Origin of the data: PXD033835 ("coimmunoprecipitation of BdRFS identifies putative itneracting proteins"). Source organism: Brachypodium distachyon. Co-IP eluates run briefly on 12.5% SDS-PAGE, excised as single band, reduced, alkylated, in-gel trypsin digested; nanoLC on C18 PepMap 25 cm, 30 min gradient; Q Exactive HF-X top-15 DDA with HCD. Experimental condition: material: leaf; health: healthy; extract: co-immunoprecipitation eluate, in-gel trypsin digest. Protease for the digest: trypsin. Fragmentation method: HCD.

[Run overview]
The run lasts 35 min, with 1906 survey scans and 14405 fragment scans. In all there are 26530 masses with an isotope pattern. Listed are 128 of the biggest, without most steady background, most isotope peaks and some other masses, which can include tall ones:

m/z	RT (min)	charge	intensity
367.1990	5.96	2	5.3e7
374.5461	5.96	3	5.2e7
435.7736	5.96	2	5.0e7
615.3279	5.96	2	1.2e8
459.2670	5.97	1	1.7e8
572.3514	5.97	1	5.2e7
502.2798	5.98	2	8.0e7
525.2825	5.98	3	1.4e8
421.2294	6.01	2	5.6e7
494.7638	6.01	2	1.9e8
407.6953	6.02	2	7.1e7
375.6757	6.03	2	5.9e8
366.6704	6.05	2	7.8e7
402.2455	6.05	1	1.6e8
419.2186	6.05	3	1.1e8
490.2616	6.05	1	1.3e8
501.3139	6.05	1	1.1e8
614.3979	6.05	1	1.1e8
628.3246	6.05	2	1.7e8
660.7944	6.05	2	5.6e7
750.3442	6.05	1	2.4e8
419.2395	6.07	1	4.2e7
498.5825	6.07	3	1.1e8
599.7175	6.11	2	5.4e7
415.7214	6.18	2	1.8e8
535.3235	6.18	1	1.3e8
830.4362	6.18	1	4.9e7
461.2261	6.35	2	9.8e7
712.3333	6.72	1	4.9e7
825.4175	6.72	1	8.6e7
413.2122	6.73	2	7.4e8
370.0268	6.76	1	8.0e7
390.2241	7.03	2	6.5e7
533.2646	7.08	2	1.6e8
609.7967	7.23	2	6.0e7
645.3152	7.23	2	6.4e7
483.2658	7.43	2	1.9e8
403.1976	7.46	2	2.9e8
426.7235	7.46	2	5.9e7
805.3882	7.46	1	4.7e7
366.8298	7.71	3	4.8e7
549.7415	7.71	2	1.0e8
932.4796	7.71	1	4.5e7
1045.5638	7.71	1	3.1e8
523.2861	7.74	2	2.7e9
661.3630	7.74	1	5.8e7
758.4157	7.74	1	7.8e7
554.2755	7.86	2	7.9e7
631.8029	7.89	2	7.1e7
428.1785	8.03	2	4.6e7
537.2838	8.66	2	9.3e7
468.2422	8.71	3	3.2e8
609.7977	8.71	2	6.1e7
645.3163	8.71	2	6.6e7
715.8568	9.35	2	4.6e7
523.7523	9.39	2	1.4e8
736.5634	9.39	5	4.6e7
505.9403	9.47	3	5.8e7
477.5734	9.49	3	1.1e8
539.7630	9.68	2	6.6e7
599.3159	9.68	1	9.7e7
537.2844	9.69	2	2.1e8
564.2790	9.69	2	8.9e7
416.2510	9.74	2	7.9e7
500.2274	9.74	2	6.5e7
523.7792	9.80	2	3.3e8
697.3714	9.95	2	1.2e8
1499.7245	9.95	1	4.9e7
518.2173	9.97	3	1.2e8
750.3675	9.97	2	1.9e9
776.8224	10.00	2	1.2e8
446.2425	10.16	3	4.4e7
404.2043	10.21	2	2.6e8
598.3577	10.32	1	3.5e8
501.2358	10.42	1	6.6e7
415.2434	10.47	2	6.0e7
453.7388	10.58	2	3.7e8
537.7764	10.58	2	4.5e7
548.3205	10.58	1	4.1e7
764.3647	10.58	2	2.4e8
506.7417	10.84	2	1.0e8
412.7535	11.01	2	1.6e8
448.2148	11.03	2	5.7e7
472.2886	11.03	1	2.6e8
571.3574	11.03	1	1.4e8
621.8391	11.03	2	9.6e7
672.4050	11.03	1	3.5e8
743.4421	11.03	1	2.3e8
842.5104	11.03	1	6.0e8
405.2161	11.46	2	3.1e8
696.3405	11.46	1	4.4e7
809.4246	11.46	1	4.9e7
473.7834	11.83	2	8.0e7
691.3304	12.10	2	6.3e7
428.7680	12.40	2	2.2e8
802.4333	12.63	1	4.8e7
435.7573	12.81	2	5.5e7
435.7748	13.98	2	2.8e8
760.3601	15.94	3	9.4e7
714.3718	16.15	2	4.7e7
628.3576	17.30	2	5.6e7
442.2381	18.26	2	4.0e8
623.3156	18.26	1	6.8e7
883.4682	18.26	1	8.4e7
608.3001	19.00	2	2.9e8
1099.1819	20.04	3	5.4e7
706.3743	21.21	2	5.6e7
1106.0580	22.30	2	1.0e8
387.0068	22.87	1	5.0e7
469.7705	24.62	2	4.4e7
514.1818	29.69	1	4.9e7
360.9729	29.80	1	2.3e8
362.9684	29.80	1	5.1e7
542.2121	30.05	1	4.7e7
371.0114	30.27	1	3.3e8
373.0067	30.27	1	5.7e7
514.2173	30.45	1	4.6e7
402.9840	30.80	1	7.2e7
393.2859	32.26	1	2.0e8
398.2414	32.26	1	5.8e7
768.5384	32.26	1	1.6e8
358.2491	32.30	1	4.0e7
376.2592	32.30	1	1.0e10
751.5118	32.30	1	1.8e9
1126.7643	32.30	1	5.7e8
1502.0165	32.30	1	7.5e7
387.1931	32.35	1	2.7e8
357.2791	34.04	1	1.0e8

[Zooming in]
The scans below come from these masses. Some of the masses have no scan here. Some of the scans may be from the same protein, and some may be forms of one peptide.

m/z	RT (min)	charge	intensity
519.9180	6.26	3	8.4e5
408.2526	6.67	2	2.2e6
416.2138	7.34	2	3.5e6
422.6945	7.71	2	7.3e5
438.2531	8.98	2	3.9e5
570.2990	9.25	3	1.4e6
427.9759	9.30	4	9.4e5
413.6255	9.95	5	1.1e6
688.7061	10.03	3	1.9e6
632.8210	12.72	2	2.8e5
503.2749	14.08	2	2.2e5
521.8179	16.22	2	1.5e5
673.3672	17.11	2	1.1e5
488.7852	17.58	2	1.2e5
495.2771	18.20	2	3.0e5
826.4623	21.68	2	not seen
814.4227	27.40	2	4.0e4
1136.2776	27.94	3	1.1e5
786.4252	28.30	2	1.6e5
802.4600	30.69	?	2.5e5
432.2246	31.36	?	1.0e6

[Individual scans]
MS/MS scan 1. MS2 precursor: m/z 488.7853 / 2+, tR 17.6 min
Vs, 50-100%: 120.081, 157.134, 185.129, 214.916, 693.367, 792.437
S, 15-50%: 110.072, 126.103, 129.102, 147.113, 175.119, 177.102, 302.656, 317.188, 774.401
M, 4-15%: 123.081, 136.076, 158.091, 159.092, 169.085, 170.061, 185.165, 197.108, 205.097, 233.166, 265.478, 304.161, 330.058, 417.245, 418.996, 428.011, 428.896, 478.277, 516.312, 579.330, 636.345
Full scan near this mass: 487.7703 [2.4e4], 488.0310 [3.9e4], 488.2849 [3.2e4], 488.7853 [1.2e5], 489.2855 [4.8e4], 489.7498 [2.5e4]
Ranked matches:
- ALVGGTGVFR 0.98
Assigned peaks: 120.081 [immonium F], 157.134 [a2], 158.091 [y1-NH3], 175.119 [y1], 185.129 [b2], 478.277 [y4], 579.330 [y5], 636.345 [y6], 693.367 [y7], 792.437 [y8]

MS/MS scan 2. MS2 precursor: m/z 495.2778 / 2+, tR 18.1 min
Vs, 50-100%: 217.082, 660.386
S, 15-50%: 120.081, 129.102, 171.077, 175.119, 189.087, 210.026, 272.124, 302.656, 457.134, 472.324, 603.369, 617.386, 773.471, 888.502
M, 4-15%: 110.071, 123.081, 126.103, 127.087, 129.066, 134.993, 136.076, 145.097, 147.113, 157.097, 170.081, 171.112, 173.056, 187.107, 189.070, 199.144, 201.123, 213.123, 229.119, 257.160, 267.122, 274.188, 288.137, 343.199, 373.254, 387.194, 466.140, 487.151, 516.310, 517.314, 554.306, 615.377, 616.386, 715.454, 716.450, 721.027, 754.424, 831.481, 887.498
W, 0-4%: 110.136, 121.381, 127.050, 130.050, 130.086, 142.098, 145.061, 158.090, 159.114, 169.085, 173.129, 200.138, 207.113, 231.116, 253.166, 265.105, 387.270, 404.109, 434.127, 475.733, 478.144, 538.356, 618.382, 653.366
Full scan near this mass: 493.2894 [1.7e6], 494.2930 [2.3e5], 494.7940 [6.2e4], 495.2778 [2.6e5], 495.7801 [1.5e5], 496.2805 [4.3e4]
Ranked matches:
- TDIGMVVVR 0.99
Assigned peaks: 158.090 [y1-NH3], 171.112 [int IG], 175.119 [y1], 189.070 [int GM], 189.087 [a2], 199.144 [int VV], 201.123 [int DI-CO], 217.082 [b2], 229.119 [int DI], 231.116 [int MV], 257.160 [y2-NH3], 274.188 [y2], 288.137 [int GMV], 373.254 [y3], 387.194 [b4], 472.324 [y4], 603.369 [y5], 660.386 [y6], 773.471 [y7], 888.502 [y8]

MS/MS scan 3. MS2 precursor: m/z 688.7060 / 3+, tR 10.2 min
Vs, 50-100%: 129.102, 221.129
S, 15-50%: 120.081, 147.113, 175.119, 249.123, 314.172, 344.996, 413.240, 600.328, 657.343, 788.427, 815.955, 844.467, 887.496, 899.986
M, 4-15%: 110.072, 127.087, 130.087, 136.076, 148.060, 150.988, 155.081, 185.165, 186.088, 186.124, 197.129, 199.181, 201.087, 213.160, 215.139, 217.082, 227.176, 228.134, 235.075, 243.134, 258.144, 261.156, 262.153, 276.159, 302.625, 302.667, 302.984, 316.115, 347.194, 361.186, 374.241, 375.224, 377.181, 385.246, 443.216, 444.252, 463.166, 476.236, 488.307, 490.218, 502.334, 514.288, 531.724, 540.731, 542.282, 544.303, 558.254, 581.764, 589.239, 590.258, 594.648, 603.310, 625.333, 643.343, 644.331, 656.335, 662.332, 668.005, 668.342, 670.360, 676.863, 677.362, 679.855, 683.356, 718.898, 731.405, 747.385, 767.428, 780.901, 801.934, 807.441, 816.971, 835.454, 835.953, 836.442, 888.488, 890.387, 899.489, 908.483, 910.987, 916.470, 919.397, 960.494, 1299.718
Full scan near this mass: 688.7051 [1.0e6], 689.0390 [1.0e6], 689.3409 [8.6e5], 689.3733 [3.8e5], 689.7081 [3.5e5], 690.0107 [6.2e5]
Ranked matches:
- TFQGPPHGIQVERDKLNK 0.99
Assigned peaks: 110.072 [immonium H], 120.081 [immonium F], 129.102 [y1-H2O], 130.087 [y1-NH3], 147.113 [y1], 221.129 [a2], 249.123 [b2], 261.156 [y2], 374.241 [y3], 377.181 [b3], 502.334 [y4], 600.328 [y5-NH3], 718.898 [y12++], 767.428 [y13++], 807.441 [y14-NH3++], 815.955 [y14++], 835.454 [y15-H2O++], 835.953 [y15-NH3++], 844.467 [y15++], 899.489 [y16-H2O++], 899.986 [y16-NH3++]
Likely also present: M[Oxidation]SGGDHIHAGTVVGKLEGER/3 at m/z 689.34, with 175.119 [y1], 235.075 [b2], 603.310 [y5], 731.405 [y6], 788.427 [y7], 887.496 [y8]

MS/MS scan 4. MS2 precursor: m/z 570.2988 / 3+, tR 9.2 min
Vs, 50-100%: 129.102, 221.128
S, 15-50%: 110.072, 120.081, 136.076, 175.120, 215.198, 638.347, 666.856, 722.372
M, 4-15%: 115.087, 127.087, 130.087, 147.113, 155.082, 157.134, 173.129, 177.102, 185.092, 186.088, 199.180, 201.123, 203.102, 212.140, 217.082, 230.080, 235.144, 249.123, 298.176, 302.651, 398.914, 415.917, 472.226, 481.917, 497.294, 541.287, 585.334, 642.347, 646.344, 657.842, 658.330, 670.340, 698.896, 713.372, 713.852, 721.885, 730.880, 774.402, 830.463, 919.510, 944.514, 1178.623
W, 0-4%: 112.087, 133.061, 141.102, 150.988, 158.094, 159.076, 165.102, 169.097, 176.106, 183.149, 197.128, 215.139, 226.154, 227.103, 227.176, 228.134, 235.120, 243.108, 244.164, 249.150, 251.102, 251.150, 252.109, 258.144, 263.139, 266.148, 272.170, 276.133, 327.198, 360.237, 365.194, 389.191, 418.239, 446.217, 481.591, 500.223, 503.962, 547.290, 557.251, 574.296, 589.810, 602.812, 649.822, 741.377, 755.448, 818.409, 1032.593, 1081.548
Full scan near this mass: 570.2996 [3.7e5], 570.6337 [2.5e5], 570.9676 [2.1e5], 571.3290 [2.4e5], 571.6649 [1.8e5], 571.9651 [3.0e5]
Relative to scan 3, this peptide measures about 355.22 Da lighter. Recurring here: scan 3's b2 and y1. Shifted by that mass, divided by the ion's charge: that scan's y12++ to 541.287 (y9++ here), y13++ to 589.810 (y10++ here), y14++ to 638.347 (y11++ here), y15++ to 666.856 (y12++ here).
Ranked matches:
- TFQGPPHGIQVERDK 0.99
Assigned peaks: 110.072 [immonium H], 112.087 [immonium R-NH3], 120.081 [immonium F], 127.087 [int GP-CO], 129.102 [y1-H2O], 130.087 [y1-NH3], 147.113 [y1], 155.082 [int GP], 158.094 [int QG-CO], 186.088 [int QG], 221.128 [a2], 228.134 [int QV], 235.120 [int PH], 249.123 [b2], 276.133 [int FQ], 389.191 [int GPPH], 418.239 [y3], 541.287 [y9++], 547.290 [y4], 589.810 [y10++], 638.347 [y11++], 646.344 [y5], 657.842 [y12-H2O++], 658.330 [y12-NH3++], 666.856 [y12++], 721.885 [y13-H2O++], 722.372 [y13-NH3++], 730.880 [y13++], 774.402 [y6], 944.514 [y8], 1178.623 [y10]

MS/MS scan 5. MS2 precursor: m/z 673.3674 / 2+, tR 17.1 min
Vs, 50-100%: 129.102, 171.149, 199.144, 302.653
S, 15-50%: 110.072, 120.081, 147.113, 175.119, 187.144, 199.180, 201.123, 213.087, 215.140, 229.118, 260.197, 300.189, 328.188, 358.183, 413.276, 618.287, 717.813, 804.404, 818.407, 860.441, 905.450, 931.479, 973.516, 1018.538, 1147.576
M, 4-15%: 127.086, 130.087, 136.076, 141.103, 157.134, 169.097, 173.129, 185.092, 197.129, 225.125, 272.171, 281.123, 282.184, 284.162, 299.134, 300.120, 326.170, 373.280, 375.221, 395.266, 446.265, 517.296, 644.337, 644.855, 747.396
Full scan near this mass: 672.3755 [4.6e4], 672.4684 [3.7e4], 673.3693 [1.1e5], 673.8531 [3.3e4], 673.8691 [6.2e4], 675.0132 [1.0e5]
Ranked matches:
- VVELTGETAADLK 0.99
Assigned peaks: 129.102 [y1-H2O], 130.087 [y1-NH3], 147.113 [y1], 171.149 [a2], 199.144 [b2], 260.197 [y2], 300.189 [a3], 328.188 [b3], 375.221 [y3], 446.265 [y4], 517.296 [y5], 747.396 [y7], 804.404 [y8], 905.450 [y9], 1018.538 [y10], 1147.576 [y11]

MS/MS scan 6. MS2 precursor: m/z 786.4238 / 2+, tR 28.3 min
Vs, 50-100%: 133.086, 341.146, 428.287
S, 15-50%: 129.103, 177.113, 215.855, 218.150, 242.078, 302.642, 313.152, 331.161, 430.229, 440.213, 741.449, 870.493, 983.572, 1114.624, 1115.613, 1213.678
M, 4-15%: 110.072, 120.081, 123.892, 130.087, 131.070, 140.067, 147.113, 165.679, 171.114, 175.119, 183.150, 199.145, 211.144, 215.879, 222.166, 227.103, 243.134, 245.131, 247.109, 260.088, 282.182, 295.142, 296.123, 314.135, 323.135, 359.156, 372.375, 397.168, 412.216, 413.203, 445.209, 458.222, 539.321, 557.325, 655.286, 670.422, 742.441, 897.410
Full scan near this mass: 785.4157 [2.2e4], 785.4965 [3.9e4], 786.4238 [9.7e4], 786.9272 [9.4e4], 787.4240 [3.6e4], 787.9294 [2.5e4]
Ranked matches:
- GN[Deamidated]SVVMIEALEPIAK 0.98
Assigned peaks: 129.103 [y1-H2O], 130.087 [y1-NH3], 147.113 [y1], 183.150 [int PI-CO], 199.145 [int VV], 211.144 [int PI], 218.150 [y2], 227.103 [int EP], 242.078 [b3-H2O], 243.134 [int IE], 245.131 [int MI], 260.088 [b3], 282.182 [int PIA], 331.161 [a4], 341.146 [b4-H2O], 359.156 [b4], 428.287 [y4], 430.229 [a5], 440.213 [b5-H2O], 445.209 [int MIEA], 458.222 [b5], 539.321 [y5-H2O], 557.325 [y5], 670.422 [y6], 741.449 [y7], 870.493 [y8], 983.572 [y9], 1114.624 [y10], 1213.678 [y11]

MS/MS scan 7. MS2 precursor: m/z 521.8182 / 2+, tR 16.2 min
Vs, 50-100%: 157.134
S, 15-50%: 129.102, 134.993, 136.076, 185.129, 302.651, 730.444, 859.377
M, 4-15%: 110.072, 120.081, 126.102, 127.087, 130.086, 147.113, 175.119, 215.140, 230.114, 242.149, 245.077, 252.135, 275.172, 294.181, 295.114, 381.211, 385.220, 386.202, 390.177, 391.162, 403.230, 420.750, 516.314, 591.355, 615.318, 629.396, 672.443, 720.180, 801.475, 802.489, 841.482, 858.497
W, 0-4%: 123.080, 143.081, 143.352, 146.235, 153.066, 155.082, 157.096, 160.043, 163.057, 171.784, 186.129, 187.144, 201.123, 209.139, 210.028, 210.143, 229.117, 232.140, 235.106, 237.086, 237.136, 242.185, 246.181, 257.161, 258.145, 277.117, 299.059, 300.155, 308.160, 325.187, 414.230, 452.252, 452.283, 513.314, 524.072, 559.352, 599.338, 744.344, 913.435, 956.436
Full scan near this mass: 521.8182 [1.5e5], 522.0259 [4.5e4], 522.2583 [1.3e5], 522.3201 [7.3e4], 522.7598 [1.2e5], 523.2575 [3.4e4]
Ranked matches:
- ALQTLLQQK 0.99
Assigned peaks: 129.102 [y1-H2O], 130.086 [y1-NH3], 147.113 [y1], 157.134 [a2], 185.129 [b2], 257.161 [y2-H2O], 258.145 [y2-NH3], 275.172 [y2], 385.220 [y3-H2O], 386.202 [y3-NH3], 403.230 [y3], 414.230 [b4], 420.750 [y7-H2O++], 516.314 [y4], 629.396 [y5], 730.444 [y6], 841.482 [y7-NH3], 858.497 [y7]
Likely also present: ALDEYASFK/2 at m/z 522.26, with 294.181 [y2], 300.155 [b3], 381.211 [y3], 452.252 [y4], 859.377 [y7]

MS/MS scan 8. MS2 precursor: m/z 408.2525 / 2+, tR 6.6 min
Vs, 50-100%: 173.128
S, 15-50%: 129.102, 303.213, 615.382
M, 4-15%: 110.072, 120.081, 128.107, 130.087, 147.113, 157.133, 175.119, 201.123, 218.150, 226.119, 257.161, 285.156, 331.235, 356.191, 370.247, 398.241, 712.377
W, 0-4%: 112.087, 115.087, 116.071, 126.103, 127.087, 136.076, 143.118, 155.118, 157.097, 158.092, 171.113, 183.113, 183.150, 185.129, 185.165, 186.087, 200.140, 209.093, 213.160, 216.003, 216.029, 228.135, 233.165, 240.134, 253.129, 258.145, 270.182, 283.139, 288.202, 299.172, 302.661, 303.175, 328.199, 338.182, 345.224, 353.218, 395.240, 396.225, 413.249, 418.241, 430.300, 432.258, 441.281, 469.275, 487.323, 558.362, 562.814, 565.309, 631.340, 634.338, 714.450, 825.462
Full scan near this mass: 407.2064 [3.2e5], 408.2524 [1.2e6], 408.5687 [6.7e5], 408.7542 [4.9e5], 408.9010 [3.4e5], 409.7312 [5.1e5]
Ranked matches:
- TVGAGVIAK 0.99
Assigned peaks: 129.102 [y1-H2O], 130.087 [y1-NH3], 147.113 [y1], 157.097 [int VG], 157.133 [int IA-CO], 173.128 [a2], 183.113 [b2-H2O], 185.129 [int IA], 185.165 [int VI-CO], 186.087 [int GAG], 200.140 [y2-H2O], 201.123 [b2], 213.160 [int VI], 218.150 [y2], 228.135 [int VGA], 240.134 [b3-H2O], 258.145 [b3], 270.182 [int GVI], 285.156 [int VGAG], 331.235 [y3], 430.300 [y4], 487.323 [y5], 558.362 [y6], 615.382 [y7], 714.450 [y8]

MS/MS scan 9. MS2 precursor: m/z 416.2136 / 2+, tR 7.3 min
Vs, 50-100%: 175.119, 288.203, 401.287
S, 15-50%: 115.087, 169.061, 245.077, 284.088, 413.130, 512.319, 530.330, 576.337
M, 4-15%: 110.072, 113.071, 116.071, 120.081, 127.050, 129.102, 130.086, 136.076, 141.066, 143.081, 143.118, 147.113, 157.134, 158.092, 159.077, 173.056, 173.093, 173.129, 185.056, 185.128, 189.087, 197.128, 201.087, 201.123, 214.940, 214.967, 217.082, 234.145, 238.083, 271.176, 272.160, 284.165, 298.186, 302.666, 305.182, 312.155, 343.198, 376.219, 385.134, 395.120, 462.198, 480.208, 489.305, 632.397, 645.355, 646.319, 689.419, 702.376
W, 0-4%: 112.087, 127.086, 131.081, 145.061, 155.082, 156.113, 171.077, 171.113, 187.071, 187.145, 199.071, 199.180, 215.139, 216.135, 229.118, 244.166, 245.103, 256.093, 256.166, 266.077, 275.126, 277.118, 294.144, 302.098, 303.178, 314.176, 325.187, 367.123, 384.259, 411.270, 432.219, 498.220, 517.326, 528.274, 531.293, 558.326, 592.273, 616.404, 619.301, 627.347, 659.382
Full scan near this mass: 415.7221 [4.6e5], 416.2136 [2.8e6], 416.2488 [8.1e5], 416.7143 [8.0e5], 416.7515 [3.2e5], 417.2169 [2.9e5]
Ranked matches:
- EGN[Deamidated]EIIR 0.99
Assigned peaks: 112.087 [immonium R-NH3], 145.061 [int GN[Deamidated]-CO], 158.092 [y1-NH3], 159.077 [a2], 169.061 [b2-H2O], 173.056 [int GN[Deamidated]], 175.119 [y1], 187.071 [b2], 217.082 [int N[Deamidated]E-CO], 245.077 [int N[Deamidated]E], 271.176 [y2-NH3], 284.088 [b3-H2O], 288.203 [y2], 302.098 [b3], 314.176 [y5-H2O++], 384.259 [y3-NH3], 401.287 [y3], 413.130 [b4-H2O], 512.319 [y4-H2O], 530.330 [y4], 627.347 [y5-H2O], 645.355 [y5], 702.376 [y6]

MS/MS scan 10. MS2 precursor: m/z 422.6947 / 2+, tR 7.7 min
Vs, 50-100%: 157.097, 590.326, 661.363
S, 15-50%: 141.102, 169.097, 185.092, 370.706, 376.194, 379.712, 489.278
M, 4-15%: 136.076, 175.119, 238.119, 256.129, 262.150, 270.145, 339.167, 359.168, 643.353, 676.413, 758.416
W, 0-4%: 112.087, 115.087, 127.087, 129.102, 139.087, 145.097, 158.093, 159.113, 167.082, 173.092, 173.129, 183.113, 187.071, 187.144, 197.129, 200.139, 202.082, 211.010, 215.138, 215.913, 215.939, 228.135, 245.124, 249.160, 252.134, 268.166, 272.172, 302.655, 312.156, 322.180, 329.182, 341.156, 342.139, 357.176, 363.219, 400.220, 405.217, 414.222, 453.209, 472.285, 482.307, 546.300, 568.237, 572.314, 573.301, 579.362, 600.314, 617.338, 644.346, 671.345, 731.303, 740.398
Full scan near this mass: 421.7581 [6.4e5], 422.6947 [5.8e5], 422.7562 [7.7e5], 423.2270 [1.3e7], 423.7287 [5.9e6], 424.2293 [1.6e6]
Ranked matches: no confident match

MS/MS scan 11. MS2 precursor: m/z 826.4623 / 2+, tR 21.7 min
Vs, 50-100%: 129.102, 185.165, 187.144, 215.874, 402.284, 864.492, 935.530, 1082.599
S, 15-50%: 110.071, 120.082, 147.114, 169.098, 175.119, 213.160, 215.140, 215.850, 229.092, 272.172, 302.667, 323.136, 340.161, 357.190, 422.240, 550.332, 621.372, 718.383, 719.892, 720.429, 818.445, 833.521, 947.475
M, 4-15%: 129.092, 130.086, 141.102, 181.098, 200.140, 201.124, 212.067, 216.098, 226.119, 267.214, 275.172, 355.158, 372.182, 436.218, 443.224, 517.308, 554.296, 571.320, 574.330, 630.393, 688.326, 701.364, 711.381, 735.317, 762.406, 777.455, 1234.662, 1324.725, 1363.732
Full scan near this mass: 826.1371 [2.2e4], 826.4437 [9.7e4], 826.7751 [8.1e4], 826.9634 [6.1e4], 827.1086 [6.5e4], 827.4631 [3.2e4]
Ranked matches:
- VLNDKFASFIDKVR 0.99
Assigned peaks: 120.082 [immonium F], 175.119 [y1], 185.165 [a2], 213.160 [b2], 402.284 [y3], 517.308 [y4], 630.393 [y5], 711.381 [y12-H2O++], 777.455 [y6], 864.492 [y7], 935.530 [y8], 1082.599 [y9]

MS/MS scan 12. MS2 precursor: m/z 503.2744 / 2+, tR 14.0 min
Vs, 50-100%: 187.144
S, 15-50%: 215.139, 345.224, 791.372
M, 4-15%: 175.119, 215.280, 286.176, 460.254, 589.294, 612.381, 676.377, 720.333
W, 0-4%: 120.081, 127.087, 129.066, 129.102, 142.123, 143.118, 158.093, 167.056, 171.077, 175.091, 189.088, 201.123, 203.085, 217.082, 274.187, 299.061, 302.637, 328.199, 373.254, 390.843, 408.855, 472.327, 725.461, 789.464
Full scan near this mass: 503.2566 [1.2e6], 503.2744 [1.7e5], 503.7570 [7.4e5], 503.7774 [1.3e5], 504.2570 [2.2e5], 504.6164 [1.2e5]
Against scan 2, the neutral mass is about 15.99 Da heavier. Recurring here: that scan's b2, y1, y2, y3 and y4. Moved by the same mass: scan 2's y6 to 676.377, y7 to 789.464.
Ranked matches:
- TDIGM[Oxidation]VVVR 0.90
Assigned peaks: 158.093 [y1-NH3], 175.119 [y1], 189.088 [a2], 217.082 [b2], 274.187 [y2], 373.254 [y3], 472.327 [y4], 612.381 [y6-CH4SO], 676.377 [y6], 725.461 [y7-CH4SO], 789.464 [y7]

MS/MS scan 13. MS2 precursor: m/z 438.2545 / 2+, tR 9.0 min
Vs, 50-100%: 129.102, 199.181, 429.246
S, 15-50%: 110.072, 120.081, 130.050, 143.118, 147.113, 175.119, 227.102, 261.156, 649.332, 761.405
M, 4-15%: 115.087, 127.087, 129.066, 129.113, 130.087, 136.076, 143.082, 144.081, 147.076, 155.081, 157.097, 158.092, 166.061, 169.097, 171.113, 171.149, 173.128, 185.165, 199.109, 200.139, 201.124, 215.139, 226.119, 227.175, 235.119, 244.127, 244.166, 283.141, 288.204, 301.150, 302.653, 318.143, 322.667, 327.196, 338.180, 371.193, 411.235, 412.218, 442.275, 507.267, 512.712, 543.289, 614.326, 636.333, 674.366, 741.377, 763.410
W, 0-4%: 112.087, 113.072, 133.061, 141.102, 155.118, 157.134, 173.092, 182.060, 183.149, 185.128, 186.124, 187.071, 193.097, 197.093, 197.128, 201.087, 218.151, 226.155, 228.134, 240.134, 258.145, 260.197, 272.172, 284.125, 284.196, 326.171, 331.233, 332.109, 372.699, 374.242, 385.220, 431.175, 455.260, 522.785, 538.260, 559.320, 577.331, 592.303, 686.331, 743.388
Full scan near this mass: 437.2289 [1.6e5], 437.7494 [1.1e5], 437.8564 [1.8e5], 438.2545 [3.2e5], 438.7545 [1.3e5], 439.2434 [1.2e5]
Ranked matches:
- LIGYPANK 0.95
Assigned peaks: 129.102 [y1-H2O], 130.087 [y1-NH3], 136.076 [immonium Y], 147.113 [y1], 199.181 [a2], 227.175 [b2], 244.127 [y2-NH3], 261.156 [y2], 283.141 [int PAN], 284.196 [b3], 318.143 [int GYP], 411.235 [y4-H2O], 412.218 [y4-NH3], 429.246 [y4], 592.303 [y5], 649.332 [y6]

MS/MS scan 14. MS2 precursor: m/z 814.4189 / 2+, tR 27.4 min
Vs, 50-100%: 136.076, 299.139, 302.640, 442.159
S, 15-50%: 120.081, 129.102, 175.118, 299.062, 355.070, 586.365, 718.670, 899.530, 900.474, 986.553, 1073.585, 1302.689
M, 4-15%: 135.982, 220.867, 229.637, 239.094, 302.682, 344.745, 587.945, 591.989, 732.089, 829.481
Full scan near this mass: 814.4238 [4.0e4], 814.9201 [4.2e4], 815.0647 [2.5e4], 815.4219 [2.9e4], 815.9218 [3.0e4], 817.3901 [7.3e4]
Ranked matches:
- YYDLSSAEIGQLIR 0.90
Assigned peaks: 136.076 [immonium Y], 175.118 [y1], 299.139 [a2], 442.159 [b3], 586.365 [y5], 899.530 [y8], 986.553 [y9], 1073.585 [y10]

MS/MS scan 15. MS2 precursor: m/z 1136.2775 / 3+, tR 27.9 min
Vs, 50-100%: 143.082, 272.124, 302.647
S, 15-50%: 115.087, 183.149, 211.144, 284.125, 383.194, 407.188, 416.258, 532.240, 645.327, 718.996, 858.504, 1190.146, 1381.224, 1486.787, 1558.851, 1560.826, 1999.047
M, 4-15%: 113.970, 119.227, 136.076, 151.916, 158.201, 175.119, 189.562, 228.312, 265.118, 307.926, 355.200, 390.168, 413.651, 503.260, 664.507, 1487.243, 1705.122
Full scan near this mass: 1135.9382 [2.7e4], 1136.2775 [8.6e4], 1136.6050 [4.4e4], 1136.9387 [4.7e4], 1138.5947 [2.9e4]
Ranked matches:
- AAEYPLPADVPAAAAPDKVPSSTGASITLLDIQR via the M+1 peak 0.90
Assigned peaks: 115.087 [a2], 136.076 [immonium Y], 143.082 [b2], 175.119 [y1], 183.149 [int PL-CO], 211.144 [int PL], 272.124 [b3], 284.125 [int PAD], 383.194 [int PADV], 390.168 [int EYP], 416.258 [y3], 532.240 [b5], 645.327 [b6], 858.504 [y7], 1190.146 [y24++], 1381.224 [y28++], 1487.243 [b31-NH3++], 1558.851 [y15]

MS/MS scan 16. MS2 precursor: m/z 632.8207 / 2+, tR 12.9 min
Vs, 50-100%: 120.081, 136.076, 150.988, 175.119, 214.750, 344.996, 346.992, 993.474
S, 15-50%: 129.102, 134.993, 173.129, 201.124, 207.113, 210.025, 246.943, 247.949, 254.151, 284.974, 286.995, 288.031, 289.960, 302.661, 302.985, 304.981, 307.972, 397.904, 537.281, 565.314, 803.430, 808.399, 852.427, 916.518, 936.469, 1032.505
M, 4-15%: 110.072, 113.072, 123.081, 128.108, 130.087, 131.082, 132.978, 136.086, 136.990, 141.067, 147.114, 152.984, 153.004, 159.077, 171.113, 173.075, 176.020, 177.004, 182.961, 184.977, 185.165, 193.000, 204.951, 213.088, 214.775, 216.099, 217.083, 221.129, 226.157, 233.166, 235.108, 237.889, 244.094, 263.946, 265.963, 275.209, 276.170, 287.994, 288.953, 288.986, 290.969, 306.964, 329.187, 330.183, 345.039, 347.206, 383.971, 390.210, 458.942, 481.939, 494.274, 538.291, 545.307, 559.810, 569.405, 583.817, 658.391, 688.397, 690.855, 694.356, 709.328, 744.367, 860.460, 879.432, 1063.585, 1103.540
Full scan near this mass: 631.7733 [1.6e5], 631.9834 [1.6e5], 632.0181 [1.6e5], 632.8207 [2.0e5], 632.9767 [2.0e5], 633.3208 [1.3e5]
Ranked matches:
- GTLGGANEAFATR 0.99
Assigned peaks: 120.081 [immonium F], 131.082 [a2], 141.067 [b2-H2O], 159.077 [b2], 175.119 [y1], 254.151 [b3-H2O], 276.170 [y2], 329.187 [b4], 330.183 [y3-NH3], 347.206 [y3], 494.274 [y4], 565.314 [y5], 694.356 [y6], 808.399 [y7], 879.432 [y8], 936.469 [y9], 993.474 [y10]
Likely also present: YAGDSDLQLER/2 at m/z 633.80, with 235.108 [b2], 545.307 [y4], 658.391 [y5], 1032.505 [y9], 1103.540 [y10]

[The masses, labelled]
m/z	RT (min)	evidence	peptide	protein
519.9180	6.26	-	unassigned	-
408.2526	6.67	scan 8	TVGAGVIAK	Elongation factor Tu (I1GKU6)
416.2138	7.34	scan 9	EGN[Deamidated]EIIR	rbcL
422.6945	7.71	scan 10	unassigned	-
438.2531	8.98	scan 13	LIGYPANK	Intron-binding protein aquarius (I1H4Y2)
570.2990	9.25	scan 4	TFQGPPHGIQVERDK	rbcL
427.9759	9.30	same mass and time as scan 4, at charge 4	TFQGPPHGIQVERDK	rbcL
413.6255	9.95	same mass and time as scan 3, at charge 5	TFQGPPHGIQVERDKLNK	rbcL
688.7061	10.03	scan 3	TFQGPPHGIQVERDKLNK	rbcL
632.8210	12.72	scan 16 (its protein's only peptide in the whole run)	GTLGGANEAFATR	Uncharacterized protein (A0A0Q3FBN9) (rests on one peptide)
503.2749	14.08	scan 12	TDIGM[Oxidation]VVVR	Small nuclear ribonucleoprotein G (I1IRS8)
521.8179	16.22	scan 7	ALQTLLQQK	alpha-amylase (I1HQX9)
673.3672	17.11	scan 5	VVELTGETAADLK	RNA helicase (I1HW70)
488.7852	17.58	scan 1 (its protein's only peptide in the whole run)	ALVGGTGVFR	Dirigent protein (I1GS68) (rests on one peptide)
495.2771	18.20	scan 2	TDIGMVVVR	Small nuclear ribonucleoprotein G (I1IRS8)
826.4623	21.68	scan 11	VLNDKFASFIDKVR	-
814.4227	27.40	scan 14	YYDLSSAEIGQLIR	RNA helicase (I1HW70)
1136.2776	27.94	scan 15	AAEYPLPADVPAAAAPDKVPSSTGASITLLDIQR via the M+1 peak	Intron-binding protein aquarius (I1H4Y2)
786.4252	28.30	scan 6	GN[Deamidated]SVVMIEALEPIAK	Small nuclear ribonucleoprotein G (I1IRS8)
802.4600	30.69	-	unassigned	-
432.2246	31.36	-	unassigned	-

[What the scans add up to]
- Scans 2, 6 and 12: 2 peptides of Small nuclear ribonucleoprotein G (LOC100828642, I1IRS8). These scans cover residues 55-78 of its 81 residues.
- Scans 3, 4 and 9: 3 peptides of Ribulose bisphosphate carboxylase large chain (rbcL, B3TN59). These scans cover residues 147-164 and 440-446 of its 476 residues.
- Scans 5 and 14: 2 peptides of RNA helicase (LOC100827281, I1HW70). These scans cover residues 1190-1203 and 1443-1455 of its 2179 residues.
- Scans 13 and 15: 2 peptides of Intron-binding protein aquarius (LOC100828122, I1H4Y2). These scans cover residues 17-50 and 1283-1290 of its 1565 residues.